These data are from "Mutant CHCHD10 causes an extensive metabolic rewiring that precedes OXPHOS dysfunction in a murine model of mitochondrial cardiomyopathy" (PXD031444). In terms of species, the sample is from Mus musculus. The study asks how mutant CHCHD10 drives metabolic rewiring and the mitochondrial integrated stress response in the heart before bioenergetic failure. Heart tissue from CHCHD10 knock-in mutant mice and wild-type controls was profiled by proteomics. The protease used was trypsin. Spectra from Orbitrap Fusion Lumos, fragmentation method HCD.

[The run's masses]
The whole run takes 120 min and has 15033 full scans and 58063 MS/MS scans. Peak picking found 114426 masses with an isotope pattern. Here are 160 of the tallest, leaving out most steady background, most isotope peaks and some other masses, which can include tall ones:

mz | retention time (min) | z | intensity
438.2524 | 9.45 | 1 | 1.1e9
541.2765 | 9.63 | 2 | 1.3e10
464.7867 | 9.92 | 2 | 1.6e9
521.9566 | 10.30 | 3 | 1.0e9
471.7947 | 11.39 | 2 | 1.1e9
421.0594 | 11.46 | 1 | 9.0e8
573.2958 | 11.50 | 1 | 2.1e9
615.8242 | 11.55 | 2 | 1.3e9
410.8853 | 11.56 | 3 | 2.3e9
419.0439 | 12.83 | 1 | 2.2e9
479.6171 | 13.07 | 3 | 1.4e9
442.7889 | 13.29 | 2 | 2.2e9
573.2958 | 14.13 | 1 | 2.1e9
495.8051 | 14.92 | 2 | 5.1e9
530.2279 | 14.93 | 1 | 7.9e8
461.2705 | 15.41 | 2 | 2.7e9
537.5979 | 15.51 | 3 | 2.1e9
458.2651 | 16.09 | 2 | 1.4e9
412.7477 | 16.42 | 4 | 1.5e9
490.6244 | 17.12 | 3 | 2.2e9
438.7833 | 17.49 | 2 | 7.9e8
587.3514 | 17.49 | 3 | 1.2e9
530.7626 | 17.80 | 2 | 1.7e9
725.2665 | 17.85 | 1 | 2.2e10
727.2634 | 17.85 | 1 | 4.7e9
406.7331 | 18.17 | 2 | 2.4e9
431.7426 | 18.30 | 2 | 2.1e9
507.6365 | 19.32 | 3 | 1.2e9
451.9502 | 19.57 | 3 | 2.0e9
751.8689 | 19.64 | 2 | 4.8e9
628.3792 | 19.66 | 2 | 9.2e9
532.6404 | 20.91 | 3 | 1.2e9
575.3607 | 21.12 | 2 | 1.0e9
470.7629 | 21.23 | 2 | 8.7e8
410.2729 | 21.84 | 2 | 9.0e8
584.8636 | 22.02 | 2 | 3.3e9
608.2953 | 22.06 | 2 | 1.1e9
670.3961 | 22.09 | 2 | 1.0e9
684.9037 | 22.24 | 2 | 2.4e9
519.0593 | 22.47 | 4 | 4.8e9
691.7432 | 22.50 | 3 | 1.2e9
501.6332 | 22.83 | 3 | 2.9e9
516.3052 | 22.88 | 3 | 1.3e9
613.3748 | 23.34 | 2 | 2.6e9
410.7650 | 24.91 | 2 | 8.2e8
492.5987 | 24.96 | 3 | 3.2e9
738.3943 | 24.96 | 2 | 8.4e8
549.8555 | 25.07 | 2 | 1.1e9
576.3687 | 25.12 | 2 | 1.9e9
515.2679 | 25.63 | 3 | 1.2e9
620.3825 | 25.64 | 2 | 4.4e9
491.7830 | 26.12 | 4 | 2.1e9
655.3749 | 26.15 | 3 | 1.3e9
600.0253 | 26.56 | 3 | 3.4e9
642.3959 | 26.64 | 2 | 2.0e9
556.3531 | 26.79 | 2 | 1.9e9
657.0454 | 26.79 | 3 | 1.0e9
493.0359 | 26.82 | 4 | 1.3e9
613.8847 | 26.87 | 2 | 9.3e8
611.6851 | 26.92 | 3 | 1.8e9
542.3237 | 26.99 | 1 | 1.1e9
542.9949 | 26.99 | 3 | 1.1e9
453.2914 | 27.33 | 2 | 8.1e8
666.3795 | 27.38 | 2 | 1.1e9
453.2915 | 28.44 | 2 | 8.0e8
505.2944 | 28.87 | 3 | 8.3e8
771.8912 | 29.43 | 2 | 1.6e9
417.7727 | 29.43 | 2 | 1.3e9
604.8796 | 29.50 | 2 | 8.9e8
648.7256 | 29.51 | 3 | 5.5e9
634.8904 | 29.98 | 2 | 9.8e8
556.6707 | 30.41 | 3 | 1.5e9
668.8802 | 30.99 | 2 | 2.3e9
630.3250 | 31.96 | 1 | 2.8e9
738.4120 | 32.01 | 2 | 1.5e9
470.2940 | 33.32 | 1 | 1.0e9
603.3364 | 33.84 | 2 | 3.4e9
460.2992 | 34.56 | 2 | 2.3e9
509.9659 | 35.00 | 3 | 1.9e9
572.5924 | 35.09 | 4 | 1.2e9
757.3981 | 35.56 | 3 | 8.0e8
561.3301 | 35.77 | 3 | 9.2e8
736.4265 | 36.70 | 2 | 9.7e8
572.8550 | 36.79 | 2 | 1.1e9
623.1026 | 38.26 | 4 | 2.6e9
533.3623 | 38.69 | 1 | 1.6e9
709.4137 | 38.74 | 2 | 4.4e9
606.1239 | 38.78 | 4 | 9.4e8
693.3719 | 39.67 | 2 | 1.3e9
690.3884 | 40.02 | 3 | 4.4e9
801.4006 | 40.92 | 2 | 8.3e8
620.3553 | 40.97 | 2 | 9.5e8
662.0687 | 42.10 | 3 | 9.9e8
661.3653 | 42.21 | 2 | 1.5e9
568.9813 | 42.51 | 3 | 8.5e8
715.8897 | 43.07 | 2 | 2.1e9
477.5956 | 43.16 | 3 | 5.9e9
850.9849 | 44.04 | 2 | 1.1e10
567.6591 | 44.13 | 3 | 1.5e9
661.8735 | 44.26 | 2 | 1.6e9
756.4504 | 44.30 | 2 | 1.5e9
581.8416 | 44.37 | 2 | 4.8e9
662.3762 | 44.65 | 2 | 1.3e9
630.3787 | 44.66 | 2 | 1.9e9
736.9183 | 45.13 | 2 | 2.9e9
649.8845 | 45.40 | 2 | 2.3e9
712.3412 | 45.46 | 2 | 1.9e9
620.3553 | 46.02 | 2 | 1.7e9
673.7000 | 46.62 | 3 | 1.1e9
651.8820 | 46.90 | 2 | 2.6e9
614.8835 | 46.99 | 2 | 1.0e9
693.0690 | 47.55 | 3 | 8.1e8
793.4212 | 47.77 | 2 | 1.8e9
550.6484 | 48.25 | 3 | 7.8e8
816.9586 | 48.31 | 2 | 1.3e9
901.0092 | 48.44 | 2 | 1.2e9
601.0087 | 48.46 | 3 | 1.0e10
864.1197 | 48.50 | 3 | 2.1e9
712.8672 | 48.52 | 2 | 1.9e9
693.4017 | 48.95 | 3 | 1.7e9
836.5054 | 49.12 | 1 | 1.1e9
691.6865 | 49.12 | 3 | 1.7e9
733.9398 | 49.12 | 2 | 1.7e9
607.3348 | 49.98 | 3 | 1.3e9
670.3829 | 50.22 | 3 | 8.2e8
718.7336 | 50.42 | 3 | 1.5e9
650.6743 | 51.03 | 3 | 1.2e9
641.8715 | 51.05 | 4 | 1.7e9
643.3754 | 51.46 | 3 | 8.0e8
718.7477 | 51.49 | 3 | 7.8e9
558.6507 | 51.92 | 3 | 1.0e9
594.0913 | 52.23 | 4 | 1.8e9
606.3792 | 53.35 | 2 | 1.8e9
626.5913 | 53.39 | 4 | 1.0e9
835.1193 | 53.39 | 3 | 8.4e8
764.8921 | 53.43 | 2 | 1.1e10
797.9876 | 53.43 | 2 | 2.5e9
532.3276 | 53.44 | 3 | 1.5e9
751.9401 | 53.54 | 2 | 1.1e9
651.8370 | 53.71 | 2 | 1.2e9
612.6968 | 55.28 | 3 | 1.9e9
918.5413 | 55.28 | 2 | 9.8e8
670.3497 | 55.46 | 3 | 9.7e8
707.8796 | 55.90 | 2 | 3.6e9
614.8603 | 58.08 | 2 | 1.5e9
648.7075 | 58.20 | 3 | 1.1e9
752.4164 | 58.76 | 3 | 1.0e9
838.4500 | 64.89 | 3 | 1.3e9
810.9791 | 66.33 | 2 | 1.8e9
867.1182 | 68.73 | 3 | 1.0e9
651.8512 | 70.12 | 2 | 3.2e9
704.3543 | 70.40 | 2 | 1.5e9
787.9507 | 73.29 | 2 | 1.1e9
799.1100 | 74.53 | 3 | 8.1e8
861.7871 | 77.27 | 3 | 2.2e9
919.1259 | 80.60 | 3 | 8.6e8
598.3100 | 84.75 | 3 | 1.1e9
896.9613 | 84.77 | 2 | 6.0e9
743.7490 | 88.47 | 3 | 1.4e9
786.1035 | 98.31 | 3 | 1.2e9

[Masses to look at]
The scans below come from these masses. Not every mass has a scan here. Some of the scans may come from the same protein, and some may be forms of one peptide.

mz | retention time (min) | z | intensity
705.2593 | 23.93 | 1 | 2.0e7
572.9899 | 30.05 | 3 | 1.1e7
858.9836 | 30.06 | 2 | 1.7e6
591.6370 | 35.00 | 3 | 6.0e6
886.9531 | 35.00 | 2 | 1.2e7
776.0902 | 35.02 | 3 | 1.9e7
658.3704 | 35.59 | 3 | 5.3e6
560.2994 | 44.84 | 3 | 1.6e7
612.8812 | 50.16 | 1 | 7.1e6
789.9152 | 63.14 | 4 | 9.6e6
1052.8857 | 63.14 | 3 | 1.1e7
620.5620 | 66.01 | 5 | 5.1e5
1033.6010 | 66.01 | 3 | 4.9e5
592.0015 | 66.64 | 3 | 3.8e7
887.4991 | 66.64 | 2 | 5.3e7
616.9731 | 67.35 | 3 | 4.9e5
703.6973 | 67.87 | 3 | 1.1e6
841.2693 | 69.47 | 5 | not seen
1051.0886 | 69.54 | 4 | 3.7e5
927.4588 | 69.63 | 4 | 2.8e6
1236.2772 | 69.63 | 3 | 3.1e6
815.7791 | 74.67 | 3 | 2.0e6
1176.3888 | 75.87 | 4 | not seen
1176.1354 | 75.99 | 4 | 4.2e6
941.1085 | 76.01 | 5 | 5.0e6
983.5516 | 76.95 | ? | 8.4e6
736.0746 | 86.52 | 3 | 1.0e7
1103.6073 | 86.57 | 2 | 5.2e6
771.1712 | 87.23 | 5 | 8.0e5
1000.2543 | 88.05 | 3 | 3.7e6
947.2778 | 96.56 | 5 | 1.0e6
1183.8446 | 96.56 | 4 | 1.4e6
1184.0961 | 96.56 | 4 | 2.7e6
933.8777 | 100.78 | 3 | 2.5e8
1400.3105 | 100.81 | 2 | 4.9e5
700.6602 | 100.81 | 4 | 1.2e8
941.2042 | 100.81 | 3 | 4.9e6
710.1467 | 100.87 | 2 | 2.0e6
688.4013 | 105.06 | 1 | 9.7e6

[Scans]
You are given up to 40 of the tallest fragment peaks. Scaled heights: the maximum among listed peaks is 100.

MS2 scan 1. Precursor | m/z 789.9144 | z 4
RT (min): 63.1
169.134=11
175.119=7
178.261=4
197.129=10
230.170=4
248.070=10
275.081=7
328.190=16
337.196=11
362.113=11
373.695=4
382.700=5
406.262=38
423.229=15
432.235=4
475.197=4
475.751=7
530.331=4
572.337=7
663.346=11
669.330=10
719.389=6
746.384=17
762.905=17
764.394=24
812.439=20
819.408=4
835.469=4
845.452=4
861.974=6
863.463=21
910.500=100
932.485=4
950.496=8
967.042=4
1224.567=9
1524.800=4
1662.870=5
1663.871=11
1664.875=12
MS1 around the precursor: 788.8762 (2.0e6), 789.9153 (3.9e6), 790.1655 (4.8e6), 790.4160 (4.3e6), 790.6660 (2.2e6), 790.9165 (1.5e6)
Possible identities:
  [TMTpro]-TPC[Carbamidomethyl]TVSC[Carbamidomethyl]NIPVVSGK[TMTpro]EC[Carbamidomethyl]EEIIR | almost certain, 99%
Annotation:
ion	m/z
internal-PV-CO	169.134
y1	175.119
internal-PV	197.129
internal-SC[Carbamidomethyl]	248.070
internal-C[Carbamidomethyl]N	275.081
internal-SC[Carbamidomethyl]N	362.113
b1	406.262
internal-SC[Carbamidomethyl]NI	475.197
y4	530.331
b3	663.346
y9^2	719.389
b4-H2O	746.384
y10^2	762.905
b4	764.394
y11^2	812.439
y6	819.408
a5	835.469
b5-H2O	845.452
y12^2	861.974
b5	863.463
y13^2	910.500
b6-H2O	932.485
b6	950.496
y14^2	967.042
b8	1224.567
y10	1524.800

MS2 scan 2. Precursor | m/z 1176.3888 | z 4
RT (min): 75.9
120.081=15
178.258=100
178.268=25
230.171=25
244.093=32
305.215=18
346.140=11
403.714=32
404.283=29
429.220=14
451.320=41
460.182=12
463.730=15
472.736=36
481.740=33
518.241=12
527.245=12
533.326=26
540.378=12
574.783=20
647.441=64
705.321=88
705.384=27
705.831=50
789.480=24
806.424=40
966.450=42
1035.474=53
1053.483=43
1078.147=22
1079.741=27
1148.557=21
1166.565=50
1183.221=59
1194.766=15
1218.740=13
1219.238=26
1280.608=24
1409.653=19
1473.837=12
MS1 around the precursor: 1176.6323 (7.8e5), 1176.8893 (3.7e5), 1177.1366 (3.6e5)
Possible identities:
  [TMTpro]-VEGDTC[Carbamidomethyl]SLNEFSITGSTYAPIGEVQK[TMTpro]DDK[TMTpro]PVK[TMTpro] isolated at M+1 | almost certain, 99%
Annotation:
ion	m/z
F immonium	120.081
internal-NE	244.093
tag ion	305.215
b1	404.283
y1	451.320
b2	533.326
y4^2	540.378
y3	647.441
internal-EVQK[TMTpro]	789.480
b5	806.424
b6	966.450
b7-H2O	1035.474
b7	1053.483
y11^2	1078.147
y4	1079.741
b8-H2O	1148.557
b8	1166.565
y13^2	1183.221
y5	1194.766
y14^2	1218.740
y14^2 M+1	1219.238
b9	1280.608
b10	1409.653

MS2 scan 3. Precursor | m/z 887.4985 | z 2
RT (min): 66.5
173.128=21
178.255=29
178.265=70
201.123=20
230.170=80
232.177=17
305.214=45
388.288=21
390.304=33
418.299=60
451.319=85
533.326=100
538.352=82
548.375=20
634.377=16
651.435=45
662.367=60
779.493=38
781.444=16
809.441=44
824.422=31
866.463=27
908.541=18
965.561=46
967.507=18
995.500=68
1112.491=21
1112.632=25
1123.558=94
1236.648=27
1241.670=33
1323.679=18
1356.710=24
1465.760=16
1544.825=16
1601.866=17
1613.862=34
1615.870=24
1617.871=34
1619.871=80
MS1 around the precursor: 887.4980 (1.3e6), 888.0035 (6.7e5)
Possible identities:
  [TMTpro]-LDEFGEQLSK[TMTpro] | almost certain, 99%
Annotation:
ion	m/z
internal-LS-CO	173.128
internal-LS	201.123
tag ion	305.214
a1	390.304
b1	418.299
y1	451.319
b2	533.326
y2	538.352
a3	634.377
y3	651.435
b3	662.367
y4	779.493
a4	781.444
b4	809.441
b5	866.463
y5	908.541
y6	965.561
a6	967.507
b6	995.500
y7	1112.632
b7	1123.558
b8	1236.648
y8	1241.670
b9	1323.679
y9	1356.710

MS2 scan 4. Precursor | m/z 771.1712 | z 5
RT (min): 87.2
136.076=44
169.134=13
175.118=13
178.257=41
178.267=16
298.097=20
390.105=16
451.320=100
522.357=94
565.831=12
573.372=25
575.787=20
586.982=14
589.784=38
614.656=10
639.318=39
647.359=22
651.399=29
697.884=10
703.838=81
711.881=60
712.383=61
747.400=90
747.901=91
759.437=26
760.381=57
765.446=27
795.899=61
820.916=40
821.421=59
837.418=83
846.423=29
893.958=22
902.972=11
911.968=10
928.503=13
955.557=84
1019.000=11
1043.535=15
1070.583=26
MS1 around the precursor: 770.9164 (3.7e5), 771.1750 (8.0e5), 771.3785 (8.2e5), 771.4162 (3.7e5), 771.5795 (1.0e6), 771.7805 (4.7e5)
Possible identities:
  [TMTpro]-C[Carbamidomethyl]HQYDGLVELATIC[Carbamidomethyl]ALC[Carbamidomethyl]NDSALDYNEAK[TMTpro] | highly likely, 90%
Annotation:
ion	m/z
Y immonium	136.076
internal-C[Carbamidomethyl]ND	390.105
y1	451.320
y2	522.357
b7^2	589.784
b8^2	639.318
y3	651.399
b9^2	703.838
b10^2	760.381
y4	765.446
b11^2	795.899
b12-H2O^2	837.418
b12^2	846.423
b13-H2O^2	893.958
b13^2	902.972
y5	928.503
y6	1043.535

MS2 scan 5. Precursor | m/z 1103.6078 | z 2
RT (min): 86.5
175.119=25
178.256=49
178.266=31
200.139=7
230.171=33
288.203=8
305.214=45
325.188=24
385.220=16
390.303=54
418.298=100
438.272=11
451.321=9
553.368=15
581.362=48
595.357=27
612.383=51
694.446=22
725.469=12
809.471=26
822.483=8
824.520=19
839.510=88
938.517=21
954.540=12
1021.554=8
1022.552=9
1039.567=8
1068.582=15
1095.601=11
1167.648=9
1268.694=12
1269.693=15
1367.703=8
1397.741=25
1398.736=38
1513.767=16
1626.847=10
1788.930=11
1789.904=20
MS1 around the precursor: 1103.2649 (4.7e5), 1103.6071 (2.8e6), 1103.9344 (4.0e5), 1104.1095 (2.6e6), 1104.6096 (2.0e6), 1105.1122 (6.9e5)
Possible identities:
  [TMTpro]-LYIDETVNDNIPLNLR | almost certain, 99%
Annotation:
ion	m/z
y1	175.119
y2	288.203
tag ion	305.214
internal-NIP	325.188
y3-NH3	385.220
a1	390.303
b1	418.298
internal-NIPL	438.272
a2	553.368
b2	581.362
y5-NH3	595.357
y5	612.383
b3	694.446
y6	725.469
b4	809.471
y7-NH3	822.483
y7	839.510
b5	938.517
y8	954.540
b6-H2O	1021.554
b6-H2O M+1	1022.552
b6	1039.567
y9	1068.582
y10	1167.648
y11	1268.694
y11 M+1	1269.693
b9	1367.703
y12	1397.741
y12 M+1	1398.736

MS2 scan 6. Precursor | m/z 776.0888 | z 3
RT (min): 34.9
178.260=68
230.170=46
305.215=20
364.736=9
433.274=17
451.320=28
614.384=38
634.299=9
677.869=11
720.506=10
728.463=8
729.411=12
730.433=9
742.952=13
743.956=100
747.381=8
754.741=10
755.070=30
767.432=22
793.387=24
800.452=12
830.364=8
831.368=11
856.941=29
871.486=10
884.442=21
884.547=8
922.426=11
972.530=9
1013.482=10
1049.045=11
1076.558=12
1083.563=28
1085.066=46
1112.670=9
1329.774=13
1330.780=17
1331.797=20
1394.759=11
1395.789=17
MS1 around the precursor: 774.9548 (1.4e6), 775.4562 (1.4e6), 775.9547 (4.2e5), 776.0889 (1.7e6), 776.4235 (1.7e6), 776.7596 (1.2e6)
Possible identities:
  [TMTpro]-QMNDEK[TMTpro]TAADYK[TMTpro] | almost certain, 99%
Annotation:
ion	m/z
tag ion	305.215
b1	433.274
y1	451.320
y2	614.384
b6^2	677.869
y3	729.411
b4	793.387
y4	800.452
b10^2	856.941
y5	871.486
b5	922.426
y6	972.530

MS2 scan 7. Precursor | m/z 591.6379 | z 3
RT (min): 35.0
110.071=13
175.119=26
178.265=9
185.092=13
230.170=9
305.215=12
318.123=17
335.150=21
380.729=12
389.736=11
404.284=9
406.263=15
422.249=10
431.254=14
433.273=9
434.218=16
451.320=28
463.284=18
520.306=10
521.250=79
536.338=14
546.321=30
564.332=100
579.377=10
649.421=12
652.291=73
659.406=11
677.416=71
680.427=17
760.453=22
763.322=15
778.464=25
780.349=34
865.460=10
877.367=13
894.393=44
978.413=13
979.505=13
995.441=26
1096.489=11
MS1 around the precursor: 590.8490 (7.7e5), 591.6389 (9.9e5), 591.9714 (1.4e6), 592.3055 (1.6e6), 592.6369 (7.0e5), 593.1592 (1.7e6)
Possible identities:
  [TMTpro]-TGTLTTNQMSVC[Carbamidomethyl]R | almost certain, 99%
Annotation:
ion	m/z
y1	175.119
tag ion	305.215
y2-NH3	318.123
y2	335.150
b1	406.263
y3	434.218
b2	463.284
y4	521.250
a3	536.338
b3-H2O	546.321
b3	564.332
a4	649.421
y5	652.291
b4-H2O	659.406
b4	677.416
b5-H2O	760.453
y6-NH3	763.322
b5	778.464
y6	780.349
y7-NH3	877.367
y7	894.393
y8-NH3	978.413
y8	995.441
y9	1096.489

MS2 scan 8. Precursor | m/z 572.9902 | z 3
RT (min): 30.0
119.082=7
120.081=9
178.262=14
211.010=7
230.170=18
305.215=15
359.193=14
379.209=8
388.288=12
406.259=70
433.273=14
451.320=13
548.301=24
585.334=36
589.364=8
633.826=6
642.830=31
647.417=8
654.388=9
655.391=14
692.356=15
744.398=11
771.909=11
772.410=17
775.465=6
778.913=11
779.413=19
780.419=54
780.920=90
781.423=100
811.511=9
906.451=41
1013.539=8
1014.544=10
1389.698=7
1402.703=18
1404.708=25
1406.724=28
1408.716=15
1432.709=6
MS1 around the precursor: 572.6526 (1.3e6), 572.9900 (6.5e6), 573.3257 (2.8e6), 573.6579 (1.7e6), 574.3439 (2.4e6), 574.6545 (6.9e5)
Possible identities:
  [TMTpro]-QDGSVDFGRK[TMTpro] | almost certain, 99%
Annotation:
ion	m/z
F immonium	120.081
tag ion	305.215
y4^2	406.259
b1	433.273
y1	451.320
b2	548.301
y8^2	585.334
b9^2	633.826
y3-NH3	647.417
b4	692.356
y4	811.511
b6	906.451

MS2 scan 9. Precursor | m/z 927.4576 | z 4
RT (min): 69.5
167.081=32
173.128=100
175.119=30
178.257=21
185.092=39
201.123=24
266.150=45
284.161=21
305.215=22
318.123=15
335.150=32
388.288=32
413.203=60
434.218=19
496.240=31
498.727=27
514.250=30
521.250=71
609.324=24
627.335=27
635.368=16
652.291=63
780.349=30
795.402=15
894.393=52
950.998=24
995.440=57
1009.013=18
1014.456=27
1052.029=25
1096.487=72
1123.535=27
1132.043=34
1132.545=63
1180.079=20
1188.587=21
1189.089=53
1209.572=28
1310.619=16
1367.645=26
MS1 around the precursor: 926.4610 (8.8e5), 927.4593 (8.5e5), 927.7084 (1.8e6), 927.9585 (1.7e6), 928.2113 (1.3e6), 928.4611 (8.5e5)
Relative to scan 7, this peptide measures about 1933.91 Da heavier. Recurring here: that scan's y2, y3, y4, y5, y6, y7, y8 and y9.
Possible identities:
  SLPSVETLGC[Carbamidomethyl]TSVIC[Carbamidomethyl]SDK[TMTpro]TGTLTTNQMSVC[Carbamidomethyl]R | highly likely, 95%
Annotation:
ion	m/z
internal-PS-H2O	167.081
a2	173.128
y1	175.119
internal-PS	185.092
b2	201.123
internal-PSV-H2O	266.150
internal-PSV	284.161
tag ion	305.215
y2-NH3	318.123
y2	335.150
internal-PSVE	413.203
y3	434.218
internal-PSVET	514.250
y4	521.250
internal-PSVETL	627.335
internal-SDK[TMTpro]	635.368
y5	652.291
y6	780.349
internal-C[Carbamidomethyl]SDK[TMTpro]	795.402
y7	894.393
y14^2	950.998
y8	995.440
y16^2	1052.029
y9	1096.487
y17-NH3^2	1123.535
y17^2	1132.043
y17^2 M+1	1132.545
y18-NH3^2	1180.079
y18^2	1188.587
y18^2 M+1	1189.089
y10	1209.572
y11	1310.619
y12	1367.645

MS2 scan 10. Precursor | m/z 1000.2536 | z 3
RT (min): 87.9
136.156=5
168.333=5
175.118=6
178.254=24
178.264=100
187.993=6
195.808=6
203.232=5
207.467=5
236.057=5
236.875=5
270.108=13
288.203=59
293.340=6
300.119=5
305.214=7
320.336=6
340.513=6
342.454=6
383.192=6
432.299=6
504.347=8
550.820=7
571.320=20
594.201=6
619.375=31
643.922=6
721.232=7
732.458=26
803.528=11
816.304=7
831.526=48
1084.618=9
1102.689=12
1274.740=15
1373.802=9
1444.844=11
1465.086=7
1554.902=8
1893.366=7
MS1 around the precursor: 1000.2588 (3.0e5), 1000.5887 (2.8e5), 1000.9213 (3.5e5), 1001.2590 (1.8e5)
Possible identities:
  AK[TMTpro]DIVPGDIVEIAVGDK[TMTpro]VPADIR | almost certain, 99%
Annotation:
ion	m/z
y1	175.118
internal-PGD	270.108
y2	288.203
tag ion	305.214
internal-PGDI	383.192
b2	504.347
b8^2	550.820
y5	571.320
b3	619.375
b4	732.458
a5	803.528
b5	831.526
y18^2	1084.618
y7	1102.689
y9	1274.740
y10	1373.802
y11	1444.844
b12	1554.902

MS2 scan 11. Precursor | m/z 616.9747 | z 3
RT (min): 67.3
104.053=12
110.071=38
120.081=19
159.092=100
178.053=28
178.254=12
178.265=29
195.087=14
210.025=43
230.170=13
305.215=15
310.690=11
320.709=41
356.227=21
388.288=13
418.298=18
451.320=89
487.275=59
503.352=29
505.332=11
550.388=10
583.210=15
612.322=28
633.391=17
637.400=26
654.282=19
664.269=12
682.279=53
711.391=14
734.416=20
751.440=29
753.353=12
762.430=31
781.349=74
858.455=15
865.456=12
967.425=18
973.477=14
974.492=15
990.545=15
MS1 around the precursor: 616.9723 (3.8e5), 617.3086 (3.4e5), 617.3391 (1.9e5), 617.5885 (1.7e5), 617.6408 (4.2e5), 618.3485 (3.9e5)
Possible identities:
  HGTDDGVVWMNWK[TMTpro] | almost certain, 99%
Annotation:
ion	m/z
M immonium	104.053
H immonium	110.071
W immonium	159.092
b2	195.087
tag ion	305.215
y2-NH3^2	310.690
y1	451.320
b6	583.210
y2	637.400
a7	654.282
b7-H2O	664.269
b7	682.279
y3-NH3	734.416
y3	751.440
a8	753.353
b8	781.349
y4-NH3	865.456
b9	967.425

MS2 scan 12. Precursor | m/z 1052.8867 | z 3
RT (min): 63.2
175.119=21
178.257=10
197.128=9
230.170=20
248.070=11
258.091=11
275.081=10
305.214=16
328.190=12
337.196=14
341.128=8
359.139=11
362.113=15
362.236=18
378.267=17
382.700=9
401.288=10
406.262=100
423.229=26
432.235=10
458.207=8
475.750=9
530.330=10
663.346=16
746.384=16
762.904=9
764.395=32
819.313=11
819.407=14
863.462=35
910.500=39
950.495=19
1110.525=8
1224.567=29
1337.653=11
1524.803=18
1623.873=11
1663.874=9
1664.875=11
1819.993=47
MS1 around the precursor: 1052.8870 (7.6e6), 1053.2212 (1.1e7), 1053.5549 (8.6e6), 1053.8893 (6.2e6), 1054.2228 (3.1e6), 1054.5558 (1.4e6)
The same neutral mass as scan 1, at another charge and at about the same time. Recurring here: scan 1's b6, b8, y1, y4, y6, y10, y10^2 and y13^2.
Possible identities:
  [TMTpro]-TPC[Carbamidomethyl]TVSC[Carbamidomethyl]NIPVVSGK[TMTpro]EC[Carbamidomethyl]EEIIR | almost certain, 99%
Annotation:
ion	m/z
y1	175.119
internal-PV	197.128
internal-SC[Carbamidomethyl]	248.070
internal-PC[Carbamidomethyl]	258.091
internal-C[Carbamidomethyl]N	275.081
tag ion	305.214
internal-PC[Carbamidomethyl]T-H2O	341.128
internal-PC[Carbamidomethyl]T	359.139
internal-SC[Carbamidomethyl]N	362.113
a1	378.267
y3	401.288
b1	406.262
internal-PC[Carbamidomethyl]TV	458.207
y4	530.330
b3	663.346
b4-H2O	746.384
y10^2	762.904
b4	764.395
y6	819.407
b5	863.462
y13^2	910.500
b6	950.495
b7	1110.525
b8	1224.567
b9	1337.653
y10	1524.803
y11	1623.873
y13	1819.993

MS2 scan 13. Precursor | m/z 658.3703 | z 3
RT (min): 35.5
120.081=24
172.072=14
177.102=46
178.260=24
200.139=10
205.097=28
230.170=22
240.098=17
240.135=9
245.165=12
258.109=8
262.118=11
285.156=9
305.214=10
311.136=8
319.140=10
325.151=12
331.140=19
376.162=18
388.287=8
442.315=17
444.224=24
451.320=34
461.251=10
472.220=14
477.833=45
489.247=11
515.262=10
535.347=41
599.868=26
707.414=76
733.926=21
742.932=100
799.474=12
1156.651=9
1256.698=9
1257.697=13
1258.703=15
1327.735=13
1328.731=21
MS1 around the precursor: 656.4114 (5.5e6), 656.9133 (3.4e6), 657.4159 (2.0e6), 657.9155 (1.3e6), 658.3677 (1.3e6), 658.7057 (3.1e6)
Possible identities:
  GFGNIATNEDAK[TMTpro]K[TMTpro] | almost certain, 99%
Annotation:
ion	m/z
F immonium	120.081
internal-GN	172.072
a2	177.102
b2	205.097
b3	262.118
internal-GNI	285.156
tag ion	305.214
internal-FGN	319.140
b4	376.162
y2^2	442.315
y1	451.320
a5	461.251
b5-NH3	472.220
y3^2	477.833
b5	489.247
y4^2	535.347
y5^2	599.868
y7^2	707.414
y8-H2O^2	733.926
y8^2	742.932
y9^2	799.474

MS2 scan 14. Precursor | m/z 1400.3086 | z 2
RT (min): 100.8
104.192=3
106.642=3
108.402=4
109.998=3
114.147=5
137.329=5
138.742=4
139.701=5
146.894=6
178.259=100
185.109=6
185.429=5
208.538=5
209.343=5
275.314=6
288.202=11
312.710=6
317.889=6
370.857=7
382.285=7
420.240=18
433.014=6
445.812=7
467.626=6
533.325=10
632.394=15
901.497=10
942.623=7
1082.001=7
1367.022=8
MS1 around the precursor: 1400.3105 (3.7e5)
Compared with scan 10, the neutral mass is about 199.14 Da lighter. Shared peaks include scan 10's y2. Shifted by that mass: scan 10's b3 to 420.240 (b1 here), b4 to 533.325 (b2 here), b5 to 632.394 (b3 here).
Possible identities:
  [TMTpro]-DIVPGDIVEIAVGDK[TMTpro]VPADIR | highly likely, 90%
Annotation:
ion	m/z
y2	288.202
b1	420.240
b2	533.325
b3	632.394
b6	901.497

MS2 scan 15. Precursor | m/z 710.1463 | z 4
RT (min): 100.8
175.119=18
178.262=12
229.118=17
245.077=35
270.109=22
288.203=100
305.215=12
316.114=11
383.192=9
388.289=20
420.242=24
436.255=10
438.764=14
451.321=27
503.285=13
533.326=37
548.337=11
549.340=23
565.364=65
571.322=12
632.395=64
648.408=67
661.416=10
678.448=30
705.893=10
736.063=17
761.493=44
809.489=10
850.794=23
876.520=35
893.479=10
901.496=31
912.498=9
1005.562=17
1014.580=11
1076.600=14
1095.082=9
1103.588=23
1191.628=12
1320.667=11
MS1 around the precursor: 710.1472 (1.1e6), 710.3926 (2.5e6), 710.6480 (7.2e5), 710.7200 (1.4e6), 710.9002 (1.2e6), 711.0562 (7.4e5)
Possible identities:
  [TMTpro]-DIVPGDIVEIAVGDK[TMTpro]VPADIR + a calcium ion in place of two protons (+37.947 Da) (site open) | about even, 40%
Annotation:
ion	m/z
y1	175.119
internal-PGD	270.109
y2	288.203
tag ion	305.215
internal-PGDI	383.192
b1	420.242
b2	533.326
y5	571.322
b3	632.395
precursor-NH3^4	705.893
y18^3	736.063
b6	901.496
y14^2	912.498
b7	1014.580
y18-NH3^2	1095.082
y18^2	1103.588

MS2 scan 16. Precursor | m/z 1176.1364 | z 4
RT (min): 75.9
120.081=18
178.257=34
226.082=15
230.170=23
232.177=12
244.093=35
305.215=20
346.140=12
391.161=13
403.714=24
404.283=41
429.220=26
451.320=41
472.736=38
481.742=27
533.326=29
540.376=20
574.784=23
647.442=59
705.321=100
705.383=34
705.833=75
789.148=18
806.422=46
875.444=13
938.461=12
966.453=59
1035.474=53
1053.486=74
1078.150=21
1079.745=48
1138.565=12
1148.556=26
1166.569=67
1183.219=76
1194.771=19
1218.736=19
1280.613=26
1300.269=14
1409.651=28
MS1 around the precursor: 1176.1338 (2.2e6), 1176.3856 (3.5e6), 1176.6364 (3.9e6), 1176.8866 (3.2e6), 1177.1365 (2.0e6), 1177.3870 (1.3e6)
Possible identities:
  [TMTpro]-VEGDTC[Carbamidomethyl]SLNEFSITGSTYAPIGEVQK[TMTpro]DDK[TMTpro]PVK[TMTpro] | almost certain, 99%
Annotation:
ion	m/z
F immonium	120.081
internal-NE-H2O	226.082
internal-NE	244.093
tag ion	305.215
internal-NEF	391.161
b1	404.283
y1	451.320
b2	533.326
y4^2	540.376
y3	647.442
y13^3	789.148
b5	806.422
a6	938.461
b6	966.453
b7-H2O	1035.474
b7	1053.486
y11^2	1078.150
y4	1079.745
b8-H2O	1148.556
b8	1166.569
y13^2	1183.219
y5	1194.771
y14^2	1218.736
b9	1280.613
y15^2	1300.269
b10	1409.651

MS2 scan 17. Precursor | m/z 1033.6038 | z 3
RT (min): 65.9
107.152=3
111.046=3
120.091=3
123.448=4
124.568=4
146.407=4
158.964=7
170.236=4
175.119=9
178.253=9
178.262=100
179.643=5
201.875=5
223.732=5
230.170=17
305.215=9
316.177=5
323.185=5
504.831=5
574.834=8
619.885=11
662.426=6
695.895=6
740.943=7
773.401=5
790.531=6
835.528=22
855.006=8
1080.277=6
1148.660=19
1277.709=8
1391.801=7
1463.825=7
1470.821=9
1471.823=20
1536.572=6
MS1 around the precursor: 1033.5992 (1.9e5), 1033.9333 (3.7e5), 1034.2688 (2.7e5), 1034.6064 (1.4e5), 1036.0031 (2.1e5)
Possible identities:
  [TMTpro]-TLTGK[TMTpro]EIEIDIEPTDK[TMTpro]VER | highly likely, 90%
Annotation:
ion	m/z
y1	175.119
tag ion	305.215
y7^2	574.834
b6^2	619.885
y9^2	695.895
b8^2	740.943
y4	835.528
b10^2	855.006
y7	1148.660
y8	1277.709

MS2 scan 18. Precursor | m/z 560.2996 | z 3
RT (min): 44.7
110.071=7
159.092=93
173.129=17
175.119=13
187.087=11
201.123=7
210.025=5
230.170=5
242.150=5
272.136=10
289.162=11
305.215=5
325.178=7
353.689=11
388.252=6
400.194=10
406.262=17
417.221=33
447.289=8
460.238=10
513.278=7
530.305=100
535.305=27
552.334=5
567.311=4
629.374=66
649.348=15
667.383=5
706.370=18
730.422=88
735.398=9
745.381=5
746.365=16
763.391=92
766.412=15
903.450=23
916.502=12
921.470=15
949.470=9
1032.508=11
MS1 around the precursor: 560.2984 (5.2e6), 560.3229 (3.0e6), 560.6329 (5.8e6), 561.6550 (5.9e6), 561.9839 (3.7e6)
Possible identities:
  [TMTpro]-TENGGWTVIQNR | almost certain, 99%
Annotation:
ion	m/z
W immonium	159.092
internal-TV-CO	173.129
y1	175.119
internal-TV	201.123
internal-IQ	242.150
y2-NH3	272.136
y2	289.162
tag ion	305.215
y3-NH3	400.194
b1	406.262
y3	417.221
y4-NH3	513.278
y4	530.305
b2	535.305
y5	629.374
b3	649.348
b4	706.370
y6	730.422
a5	735.398
b5-H2O	745.381
b5-NH3	746.365
b5	763.391
y7	916.502
a6	921.470
b6	949.470
b7-H2O	1032.508

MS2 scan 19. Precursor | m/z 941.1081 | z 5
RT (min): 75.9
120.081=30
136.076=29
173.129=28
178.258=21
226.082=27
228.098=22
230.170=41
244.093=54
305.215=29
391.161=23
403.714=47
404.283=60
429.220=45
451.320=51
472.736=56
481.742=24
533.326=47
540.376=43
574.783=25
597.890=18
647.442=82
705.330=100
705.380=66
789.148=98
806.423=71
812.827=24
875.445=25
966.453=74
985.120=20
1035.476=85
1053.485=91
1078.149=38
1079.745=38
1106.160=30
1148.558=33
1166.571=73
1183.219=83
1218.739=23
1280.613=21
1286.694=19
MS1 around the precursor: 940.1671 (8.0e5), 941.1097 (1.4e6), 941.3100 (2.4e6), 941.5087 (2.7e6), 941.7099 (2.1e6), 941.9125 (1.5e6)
The same neutral mass as scan 16, at another charge and at about the same time. Recurring here: that scan's y1, y3, y4, y4^2, y11^2, y13^2, y13^3 and y14^2.
Possible identities:
  [TMTpro]-VEGDTC[Carbamidomethyl]SLNEFSITGSTYAPIGEVQK[TMTpro]DDK[TMTpro]PVK[TMTpro] | almost certain, 99%
Annotation:
ion	m/z
F immonium	120.081
Y immonium	136.076
internal-NE-H2O	226.082
internal-NE	244.093
tag ion	305.215
internal-NEF	391.161
b1	404.283
y1	451.320
b2	533.326
y4^2	540.376
y5^2	597.890
y3	647.442
b4	705.380
y13^3	789.148
b5	806.423
y14^3	812.827
b6	966.453
y9^2	985.120
b7-H2O	1035.476
b7	1053.485
y11^2	1078.149
y4	1079.745
b8-H2O	1148.558
b8	1166.571
y13^2	1183.219
y14^2	1218.739
b9	1280.613

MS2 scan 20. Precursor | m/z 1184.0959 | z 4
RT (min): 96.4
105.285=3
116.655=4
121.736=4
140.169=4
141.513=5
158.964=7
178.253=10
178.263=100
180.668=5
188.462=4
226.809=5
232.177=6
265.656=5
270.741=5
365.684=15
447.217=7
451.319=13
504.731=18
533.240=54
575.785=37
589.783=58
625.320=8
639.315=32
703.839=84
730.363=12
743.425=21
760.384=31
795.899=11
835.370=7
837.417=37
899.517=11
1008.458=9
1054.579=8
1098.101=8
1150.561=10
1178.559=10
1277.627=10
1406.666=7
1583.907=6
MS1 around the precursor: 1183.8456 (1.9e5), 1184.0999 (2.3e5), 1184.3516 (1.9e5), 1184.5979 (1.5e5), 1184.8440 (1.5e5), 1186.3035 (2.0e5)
Possible identities:
  [TMTpro]-C[Carbamidomethyl]HQYDGLVELATIC[Carbamidomethyl]ALC[Carbamidomethyl]NDSALDYNEAK[TMTpro]GVYEK[TMTpro] isolated at M+1 | highly likely, 85%
Annotation:
ion	m/z
b3^2	365.684
b4^2	447.217
y1	451.319
b5^2	504.731
b6^2	533.240
b7^2	589.783
b8^2	639.315
b9^2	703.839
b3	730.363
y3	743.425
b10^2	760.384
b11^2	795.899
b12-H2O^2	837.417
y5	899.517
b5	1008.458
y13^2	1054.579
y14^2	1098.101
a7	1150.561
b7	1178.559
b8	1277.627
b9	1406.666

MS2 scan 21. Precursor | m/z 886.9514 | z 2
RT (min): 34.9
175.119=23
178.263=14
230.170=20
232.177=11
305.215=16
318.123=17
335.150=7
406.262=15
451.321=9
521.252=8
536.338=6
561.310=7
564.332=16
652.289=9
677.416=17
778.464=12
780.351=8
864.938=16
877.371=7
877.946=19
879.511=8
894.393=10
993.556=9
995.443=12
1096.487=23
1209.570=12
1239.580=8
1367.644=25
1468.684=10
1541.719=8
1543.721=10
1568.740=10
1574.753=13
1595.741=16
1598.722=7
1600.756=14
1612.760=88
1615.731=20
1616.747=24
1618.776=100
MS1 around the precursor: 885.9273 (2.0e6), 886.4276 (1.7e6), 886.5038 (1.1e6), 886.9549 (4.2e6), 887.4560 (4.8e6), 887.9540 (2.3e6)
Same neutral mass as scan 7, in a different charge state and at about the same time. Recurring here: that scan's y1, y2, y4, y5, y6, y7, y8 and y9.
Possible identities:
  [TMTpro]-TGTLTTNQMSVC[Carbamidomethyl]R | almost certain, 99%
Annotation:
ion	m/z
y1	175.119
tag ion	305.215
y2-NH3	318.123
y2	335.150
b1	406.262
y4	521.252
a3	536.338
b3	564.332
y5	652.289
b4	677.416
b5	778.464
y6	780.351
y7-NH3	877.371
precursor-H2O^2	877.946
b6	879.511
y7	894.393
b7	993.556
y8	995.443
y9	1096.487
y10	1209.570
y12	1367.644

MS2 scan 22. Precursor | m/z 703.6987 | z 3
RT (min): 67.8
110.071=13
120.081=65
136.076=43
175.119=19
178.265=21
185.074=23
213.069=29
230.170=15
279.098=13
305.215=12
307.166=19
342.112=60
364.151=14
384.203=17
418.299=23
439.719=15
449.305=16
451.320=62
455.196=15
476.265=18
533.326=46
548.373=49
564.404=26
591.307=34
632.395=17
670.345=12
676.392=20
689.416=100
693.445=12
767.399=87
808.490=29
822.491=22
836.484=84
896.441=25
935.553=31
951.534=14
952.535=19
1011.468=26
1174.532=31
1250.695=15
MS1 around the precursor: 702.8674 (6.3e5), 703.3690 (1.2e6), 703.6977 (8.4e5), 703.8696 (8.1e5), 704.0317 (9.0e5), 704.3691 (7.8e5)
Possible identities:
  [TMTpro]-IDVGFVYDEPGHAVMR | almost certain, 99%
Annotation:
ion	m/z
H immonium	110.071
F immonium	120.081
Y immonium	136.076
y1	175.119
internal-YD	279.098
tag ion	305.215
y5^2	307.166
y7^2	384.203
b1	418.299
y8-H2O^2	439.719
y4	476.265
b2	533.326
b3	632.395
y6	670.345
b4	689.416
y7	767.399
a5	808.490
b5	836.484
y8	896.441
b6	935.553
y9	1011.468
y10	1174.532

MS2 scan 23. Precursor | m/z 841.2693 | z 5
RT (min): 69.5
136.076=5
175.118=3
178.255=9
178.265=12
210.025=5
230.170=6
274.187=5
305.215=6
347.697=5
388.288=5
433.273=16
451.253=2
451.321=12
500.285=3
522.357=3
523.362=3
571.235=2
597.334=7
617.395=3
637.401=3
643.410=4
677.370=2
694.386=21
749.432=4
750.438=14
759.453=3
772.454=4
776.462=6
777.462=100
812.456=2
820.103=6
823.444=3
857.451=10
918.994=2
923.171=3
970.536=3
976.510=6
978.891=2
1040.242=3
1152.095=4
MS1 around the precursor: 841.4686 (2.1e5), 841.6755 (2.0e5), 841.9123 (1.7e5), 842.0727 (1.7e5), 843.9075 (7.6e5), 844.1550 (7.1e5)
Possible identities:
  [TMTpro]-QPIEEEASSK[TMTpro]EDPTPSK[TMTpro]PVVGIIYPPPEVR isolated at M+1 | highly likely, 90%
Annotation:
ion	m/z
Y immonium	136.076
y1	175.118
y2	274.187
tag ion	305.215
y6^2	347.697
b1	433.273
y4	500.285
y5	597.334
internal-PSK[TMTpro]	617.395
b3	643.410
y6	694.386
b4	772.454
y7	857.451
b11^2	918.994
y8	970.536
b12^2	976.510
b21^3	1040.242

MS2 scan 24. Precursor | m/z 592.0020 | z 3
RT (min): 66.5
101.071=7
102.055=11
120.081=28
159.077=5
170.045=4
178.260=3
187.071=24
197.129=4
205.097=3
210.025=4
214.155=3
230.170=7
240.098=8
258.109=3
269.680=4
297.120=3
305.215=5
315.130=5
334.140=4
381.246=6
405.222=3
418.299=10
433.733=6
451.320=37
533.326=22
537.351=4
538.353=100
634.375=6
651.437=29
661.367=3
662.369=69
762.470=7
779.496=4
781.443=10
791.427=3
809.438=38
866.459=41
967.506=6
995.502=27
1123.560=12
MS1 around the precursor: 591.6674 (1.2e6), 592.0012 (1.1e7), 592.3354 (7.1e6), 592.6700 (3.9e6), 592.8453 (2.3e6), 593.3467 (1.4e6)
The same neutral mass as scan 3, in a different charge state and at about the same time. The peaks in common include scan 3's b4, b5, b6, b7, y1, y2, y3 and y4.
Possible identities:
  [TMTpro]-LDEFGEQLSK[TMTpro] | almost certain, 99%
Annotation:
ion	m/z
Q immonium	101.071
E immonium	102.055
F immonium	120.081
internal-GE-CO	159.077
internal-GE	187.071
internal-FG	205.097
internal-EQ-H2O	240.098
internal-EQ	258.109
y2^2	269.680
internal-GEQ-H2O	297.120
tag ion	305.215
internal-GEQ	315.130
internal-EFG	334.140
y4-H2O^2	381.246
b1	418.299
y1	451.320
b2	533.326
y2	538.353
a3	634.375
y3	651.437
b3	662.369
y4-NH3	762.470
y4	779.496
a4	781.443
b4-H2O	791.427
b4	809.438
b5	866.459
a6	967.506
b6	995.502
b7	1123.560

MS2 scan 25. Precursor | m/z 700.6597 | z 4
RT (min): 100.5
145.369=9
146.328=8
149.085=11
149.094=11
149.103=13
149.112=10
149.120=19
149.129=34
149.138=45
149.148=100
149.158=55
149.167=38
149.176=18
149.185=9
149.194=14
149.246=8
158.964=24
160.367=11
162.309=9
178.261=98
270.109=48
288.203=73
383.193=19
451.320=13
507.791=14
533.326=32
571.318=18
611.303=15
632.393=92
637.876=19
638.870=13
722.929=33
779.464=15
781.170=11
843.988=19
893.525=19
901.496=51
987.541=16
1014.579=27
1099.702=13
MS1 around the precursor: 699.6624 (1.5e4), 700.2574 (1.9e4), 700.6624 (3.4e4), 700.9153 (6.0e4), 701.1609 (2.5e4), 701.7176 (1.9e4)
Same neutral mass as scan 14, in a different charge state and at about the same time. The peaks in common include that scan's b2, b3, b6 and y2.
Possible identities:
  [TMTpro]-DIVPGDIVEIAVGDK[TMTpro]VPADIR | almost certain, 99%
Annotation:
ion	m/z
internal-PGD	270.109
y2	288.203
internal-PGDI	383.193
b2	533.326
y5	571.318
internal-PGDIVE	611.303
b3	632.393
y9^2	637.876
y11^2	722.929
y12^2	779.464
y13^2	843.988
y14^2	893.525
b6	901.496
b7	1014.579

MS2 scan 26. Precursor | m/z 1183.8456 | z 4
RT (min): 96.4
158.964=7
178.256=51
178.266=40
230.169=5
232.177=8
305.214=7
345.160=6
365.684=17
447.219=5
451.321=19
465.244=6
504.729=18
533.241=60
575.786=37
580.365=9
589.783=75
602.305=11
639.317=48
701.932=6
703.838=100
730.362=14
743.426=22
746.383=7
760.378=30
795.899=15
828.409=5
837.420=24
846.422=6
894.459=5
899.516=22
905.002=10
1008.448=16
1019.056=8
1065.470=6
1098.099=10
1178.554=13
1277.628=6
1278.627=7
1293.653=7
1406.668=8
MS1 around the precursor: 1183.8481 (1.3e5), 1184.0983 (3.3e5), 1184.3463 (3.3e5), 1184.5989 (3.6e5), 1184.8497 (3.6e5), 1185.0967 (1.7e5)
Against scan 4, the neutral mass is about 880.53 Da heavier. The peaks in common include that scan's b7^2, b8^2, b9^2, b10^2, b11^2, b12^2 and y1.
Possible identities:
  [TMTpro]-C[Carbamidomethyl]HQYDGLVELATIC[Carbamidomethyl]ALC[Carbamidomethyl]NDSALDYNEAK[TMTpro]GVYEK[TMTpro] | almost certain, 99%
Annotation:
ion	m/z
tag ion	305.214
internal-IC[Carbamidomethyl]A	345.160
b3^2	365.684
b4^2	447.219
y1	451.321
b1	465.244
b5^2	504.729
b6^2	533.241
y2	580.365
b7^2	589.783
b2	602.305
b8^2	639.317
y7^2	701.932
b9^2	703.838
b3	730.362
y3	743.426
b10^2	760.378
b11^2	795.899
b12-H2O^2	837.420
b12^2	846.422
b13-NH3^2	894.459
y5	899.516
y10^2	905.002
b5	1008.448
y12^2	1019.056
b6	1065.470
y14^2	1098.099
b7	1178.554
b8	1277.628
b28^3	1278.627
b9	1406.668

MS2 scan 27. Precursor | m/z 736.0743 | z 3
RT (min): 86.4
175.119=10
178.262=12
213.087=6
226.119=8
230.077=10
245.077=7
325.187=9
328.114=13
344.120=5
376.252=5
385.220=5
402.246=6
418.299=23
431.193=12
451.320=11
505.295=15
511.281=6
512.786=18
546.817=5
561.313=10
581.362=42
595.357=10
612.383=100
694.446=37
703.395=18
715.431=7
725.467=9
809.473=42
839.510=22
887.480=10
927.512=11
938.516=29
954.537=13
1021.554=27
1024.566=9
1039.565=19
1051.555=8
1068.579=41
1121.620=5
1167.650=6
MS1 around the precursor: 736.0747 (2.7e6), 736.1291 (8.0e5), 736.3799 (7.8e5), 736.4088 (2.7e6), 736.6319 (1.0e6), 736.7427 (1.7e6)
Same neutral mass as scan 5, at another charge and at about the same time. Shared peaks include scan 5's b6, y1, y5, y6, y7, y8, y9 and y10.
Possible identities:
  [TMTpro]-LYIDETVNDNIPLNLR | almost certain, 99%
Annotation:
ion	m/z
y1	175.119
internal-ND	230.077
internal-DE	245.077
internal-NIP	325.187
internal-NDN	344.120
y3-NH3	385.220
y3	402.246
b1	418.299
b2	581.362
y5-NH3	595.357
y5	612.383
b3	694.446
y6	725.467
b4	809.473
y7	839.510
b5	938.516
y8	954.537
b6-H2O	1021.554
b6	1039.565
y9-NH3	1051.555
y9	1068.579
y10	1167.650
Likely also present: [TMTpro]-AEPTPSPQFPFADMPPPDTYK[TMTpro], charge 4, m/z 736.13; its peaks: y1 451.320, b2 505.295, b4 703.395, y3 715.431, b6 887.480, y5 927.512, y6 1024.566, y7 1121.620

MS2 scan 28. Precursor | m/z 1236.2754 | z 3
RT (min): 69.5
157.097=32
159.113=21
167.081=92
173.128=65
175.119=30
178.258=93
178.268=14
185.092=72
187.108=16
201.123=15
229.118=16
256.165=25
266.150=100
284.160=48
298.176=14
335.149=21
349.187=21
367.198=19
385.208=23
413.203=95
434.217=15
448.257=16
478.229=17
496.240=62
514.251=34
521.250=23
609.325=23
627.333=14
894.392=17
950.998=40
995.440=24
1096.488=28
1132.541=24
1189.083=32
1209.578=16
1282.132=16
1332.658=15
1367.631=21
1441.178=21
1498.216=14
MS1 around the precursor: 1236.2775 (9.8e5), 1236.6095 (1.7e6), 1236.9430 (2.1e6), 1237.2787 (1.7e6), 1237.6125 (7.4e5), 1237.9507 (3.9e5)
The same neutral mass as scan 9, at another charge and at about the same time. Shared peaks include scan 9's y3, y4, y7, y8, y9, y10, y12 and y14^2.
Possible identities:
  SLPSVETLGC[Carbamidomethyl]TSVIC[Carbamidomethyl]SDK[TMTpro]TGTLTTNQMSVC[Carbamidomethyl]R | highly likely, 85%
Annotation:
ion	m/z
a2	173.128
y1	175.119
b2	201.123
internal-PSV-H2O	266.150
internal-PSV	284.160
b3	298.176
y2	335.149
b4-H2O	367.198
b4	385.208
internal-PSVE	413.203
y3	434.217
internal-PSVET	514.251
y4	521.250
internal-PSVETL	627.333
y7	894.392
y14^2	950.998
y8	995.440
y9	1096.488
y10	1209.578
y12	1367.631

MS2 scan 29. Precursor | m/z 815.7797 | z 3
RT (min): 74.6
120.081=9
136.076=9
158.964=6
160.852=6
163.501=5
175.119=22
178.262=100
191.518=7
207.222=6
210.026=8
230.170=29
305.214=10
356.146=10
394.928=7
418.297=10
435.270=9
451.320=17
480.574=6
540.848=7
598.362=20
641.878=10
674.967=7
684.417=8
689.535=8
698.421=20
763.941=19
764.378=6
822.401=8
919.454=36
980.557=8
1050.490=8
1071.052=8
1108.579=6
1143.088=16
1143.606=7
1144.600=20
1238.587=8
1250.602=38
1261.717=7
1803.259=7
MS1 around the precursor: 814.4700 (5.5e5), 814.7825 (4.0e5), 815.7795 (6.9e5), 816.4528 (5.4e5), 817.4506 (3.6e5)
Possible identities:
  [TMTpro]-LK[TMTpro]TEDSLMPEEEFLR | almost certain, 99%
Annotation:
ion	m/z
F immonium	120.081
y1	175.119
tag ion	305.214
internal-PEE	356.146
b1	418.297
y3	435.270
b4^2	540.848
b5^2	598.362
b6^2	641.878
b7^2	698.421
b8^2	763.941
y6	822.401
y7	919.454
y8	1050.490
b13-NH3^2	1071.052
y10	1250.602

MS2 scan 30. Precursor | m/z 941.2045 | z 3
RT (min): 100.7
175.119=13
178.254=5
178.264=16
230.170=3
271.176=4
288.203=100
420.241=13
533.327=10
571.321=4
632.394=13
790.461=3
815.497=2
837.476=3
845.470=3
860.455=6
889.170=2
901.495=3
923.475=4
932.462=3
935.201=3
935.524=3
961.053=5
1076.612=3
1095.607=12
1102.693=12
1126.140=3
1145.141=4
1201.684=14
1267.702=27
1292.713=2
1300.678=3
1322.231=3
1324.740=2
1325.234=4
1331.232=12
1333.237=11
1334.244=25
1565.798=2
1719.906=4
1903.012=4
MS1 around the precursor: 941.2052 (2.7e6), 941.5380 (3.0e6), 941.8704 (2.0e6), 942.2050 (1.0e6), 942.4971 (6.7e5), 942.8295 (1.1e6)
Possible identities: unassigned

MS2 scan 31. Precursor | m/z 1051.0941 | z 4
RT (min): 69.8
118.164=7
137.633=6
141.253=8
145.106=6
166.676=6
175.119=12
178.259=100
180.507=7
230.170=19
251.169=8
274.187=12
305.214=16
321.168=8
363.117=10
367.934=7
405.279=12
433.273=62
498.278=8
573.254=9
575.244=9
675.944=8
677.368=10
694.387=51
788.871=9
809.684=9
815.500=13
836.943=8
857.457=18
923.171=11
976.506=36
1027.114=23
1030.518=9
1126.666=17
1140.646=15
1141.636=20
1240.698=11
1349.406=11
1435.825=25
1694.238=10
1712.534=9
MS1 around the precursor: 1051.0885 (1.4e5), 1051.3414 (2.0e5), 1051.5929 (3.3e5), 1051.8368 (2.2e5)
Possible identities:
  [TMTpro]-QPIEEEASSK[TMTpro]EDPTPSK[TMTpro]PVVGIIYPPPEVR | highly likely, 90%
Annotation:
ion	m/z
y1	175.119
y2	274.187
tag ion	305.214
a1	405.279
b1	433.273
y6-NH3	677.368
y6	694.387
internal-PTPSK[TMTpro]	815.500
y7	857.457
b12^2	976.506
y10	1140.646
y13	1435.825

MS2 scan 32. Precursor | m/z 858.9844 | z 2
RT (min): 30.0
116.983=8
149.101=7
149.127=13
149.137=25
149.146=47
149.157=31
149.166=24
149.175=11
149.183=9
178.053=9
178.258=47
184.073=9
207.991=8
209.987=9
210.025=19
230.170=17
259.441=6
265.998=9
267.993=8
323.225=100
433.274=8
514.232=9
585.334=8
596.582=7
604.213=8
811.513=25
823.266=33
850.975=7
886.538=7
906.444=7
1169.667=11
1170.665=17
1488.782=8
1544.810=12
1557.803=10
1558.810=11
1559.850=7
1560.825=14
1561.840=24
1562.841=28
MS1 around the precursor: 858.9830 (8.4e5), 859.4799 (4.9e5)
Same neutral mass as scan 8, at another charge and at about the same time. The peaks in common include scan 8's b1, b6, y4 and y8^2.
Possible identities:
  [TMTpro]-QDGSVDFGRK[TMTpro] | highly likely, 90%
Annotation:
ion	m/z
b1	433.274
y8^2	585.334
y4	811.513
b6	906.444
y8	1169.667

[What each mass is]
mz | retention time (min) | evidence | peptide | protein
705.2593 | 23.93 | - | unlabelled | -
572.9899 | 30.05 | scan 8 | [TMTpro]-QDGSVDFGRK[TMTpro] | Fgb
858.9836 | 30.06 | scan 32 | [TMTpro]-QDGSVDFGRK[TMTpro] | Fgb
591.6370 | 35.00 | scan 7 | [TMTpro]-TGTLTTNQMSVC[Carbamidomethyl]R | Atp2a2 (or a close relative)
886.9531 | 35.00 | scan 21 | [TMTpro]-TGTLTTNQMSVC[Carbamidomethyl]R | Atp2a2 (or a close relative)
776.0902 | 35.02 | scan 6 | [TMTpro]-QMNDEK[TMTpro]TAADYK[TMTpro] | Nedd8
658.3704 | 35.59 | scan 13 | GFGNIATNEDAK[TMTpro]K[TMTpro] | Fgb
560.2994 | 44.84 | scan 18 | [TMTpro]-TENGGWTVIQNR | Fgb
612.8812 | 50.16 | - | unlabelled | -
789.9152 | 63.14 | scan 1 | [TMTpro]-TPC[Carbamidomethyl]TVSC[Carbamidomethyl]NIPVVSGK[TMTpro]EC[Carbamidomethyl]EEIIR | Fgb
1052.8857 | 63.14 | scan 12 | [TMTpro]-TPC[Carbamidomethyl]TVSC[Carbamidomethyl]NIPVVSGK[TMTpro]EC[Carbamidomethyl]EEIIR | Fgb
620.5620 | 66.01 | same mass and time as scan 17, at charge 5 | [TMTpro]-TLTGK[TMTpro]EIEIDIEPTDK[TMTpro]VER | Nedd8
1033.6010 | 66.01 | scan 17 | [TMTpro]-TLTGK[TMTpro]EIEIDIEPTDK[TMTpro]VER | Nedd8
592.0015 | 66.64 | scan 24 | [TMTpro]-LDEFGEQLSK[TMTpro] | Atp2a2 (or a close relative)
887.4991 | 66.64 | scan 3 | [TMTpro]-LDEFGEQLSK[TMTpro] | Atp2a2 (or a close relative)
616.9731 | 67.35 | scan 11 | HGTDDGVVWMNWK[TMTpro] | Fgb
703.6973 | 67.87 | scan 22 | [TMTpro]-IDVGFVYDEPGHAVMR | Myof
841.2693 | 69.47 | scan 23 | [TMTpro]-QPIEEEASSK[TMTpro]EDPTPSK[TMTpro]PVVGIIYPPPEVR isolated at M+1 | Sf3a1
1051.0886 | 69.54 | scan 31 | [TMTpro]-QPIEEEASSK[TMTpro]EDPTPSK[TMTpro]PVVGIIYPPPEVR | Sf3a1
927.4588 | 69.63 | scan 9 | SLPSVETLGC[Carbamidomethyl]TSVIC[Carbamidomethyl]SDK[TMTpro]TGTLTTNQMSVC[Carbamidomethyl]R | Atp2a2 (or a close relative)
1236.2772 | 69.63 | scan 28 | SLPSVETLGC[Carbamidomethyl]TSVIC[Carbamidomethyl]SDK[TMTpro]TGTLTTNQMSVC[Carbamidomethyl]R | Atp2a2 (or a close relative)
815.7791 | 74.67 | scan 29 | [TMTpro]-LK[TMTpro]TEDSLMPEEEFLR | Sf3a1
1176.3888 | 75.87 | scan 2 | [TMTpro]-VEGDTC[Carbamidomethyl]SLNEFSITGSTYAPIGEVQK[TMTpro]DDK[TMTpro]PVK[TMTpro] isolated at M+1 | Atp2a2
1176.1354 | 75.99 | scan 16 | [TMTpro]-VEGDTC[Carbamidomethyl]SLNEFSITGSTYAPIGEVQK[TMTpro]DDK[TMTpro]PVK[TMTpro] | Atp2a2
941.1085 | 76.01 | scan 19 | [TMTpro]-VEGDTC[Carbamidomethyl]SLNEFSITGSTYAPIGEVQK[TMTpro]DDK[TMTpro]PVK[TMTpro] | Atp2a2
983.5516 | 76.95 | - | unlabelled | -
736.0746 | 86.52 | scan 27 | [TMTpro]-LYIDETVNDNIPLNLR | Fgb
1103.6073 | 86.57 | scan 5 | [TMTpro]-LYIDETVNDNIPLNLR | Fgb
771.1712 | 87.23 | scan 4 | [TMTpro]-C[Carbamidomethyl]HQYDGLVELATIC[Carbamidomethyl]ALC[Carbamidomethyl]NDSALDYNEAK[TMTpro] | Atp2a2
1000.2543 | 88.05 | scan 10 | AK[TMTpro]DIVPGDIVEIAVGDK[TMTpro]VPADIR | Atp2a2
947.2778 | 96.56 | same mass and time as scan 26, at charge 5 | [TMTpro]-C[Carbamidomethyl]HQYDGLVELATIC[Carbamidomethyl]ALC[Carbamidomethyl]NDSALDYNEAK[TMTpro]GVYEK[TMTpro] | Atp2a2
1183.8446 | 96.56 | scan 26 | [TMTpro]-C[Carbamidomethyl]HQYDGLVELATIC[Carbamidomethyl]ALC[Carbamidomethyl]NDSALDYNEAK[TMTpro]GVYEK[TMTpro] | Atp2a2
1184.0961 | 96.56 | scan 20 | [TMTpro]-C[Carbamidomethyl]HQYDGLVELATIC[Carbamidomethyl]ALC[Carbamidomethyl]NDSALDYNEAK[TMTpro]GVYEK[TMTpro] isolated at M+1 | Atp2a2
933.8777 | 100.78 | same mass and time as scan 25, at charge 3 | [TMTpro]-DIVPGDIVEIAVGDK[TMTpro]VPADIR | Atp2a2
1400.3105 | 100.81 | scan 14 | [TMTpro]-DIVPGDIVEIAVGDK[TMTpro]VPADIR | Atp2a2
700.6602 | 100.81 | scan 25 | [TMTpro]-DIVPGDIVEIAVGDK[TMTpro]VPADIR | Atp2a2
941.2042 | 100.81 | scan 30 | unlabelled | -
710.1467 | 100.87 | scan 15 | [TMTpro]-DIVPGDIVEIAVGDK[TMTpro]VPADIR, carrying a calcium ion in place of two protons (+37.947 Da) at an undetermined site (only a guess) | Atp2a2, if the peptide is right
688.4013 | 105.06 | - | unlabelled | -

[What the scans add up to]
- Scans 1, 5, 8, 11, 12, 13, 18, 27 and 32: 6 peptides of Fibrinogen beta chain (Fgb, Q8K0E8). These scans cover residues 171-186, 215-236, 264-285, 292-304 and 449-461 of its 481 residues.
- Scans 2, 3, 4, 7, 9, 10, 14, 16, 19, 20, 21, 24, 25, 26 and 28: 8 peptides of Sarcoplasmic/endoplasmic reticulum calcium ATPase 2 (Atp2a2, O55143). These scans cover residues 142-164, 253-262, 335-365 and 372-436 of its 1044 residues. 3 of the peptides could also come from a close relative. Scan 15 may belong here too.
- Scans 6 and 17: 2 peptides of Ubiquitin-like protein NEDD8 (Nedd8, P29595). These scans cover residues 7-25 and 49-60 of its 81 residues.
- Scans 23, 29 and 31: 2 peptides of Splicing factor 3A subunit 1 (Sf3a1, Q8K4Z5). These scans cover residues 21-50 and 683-697 of its 791 residues.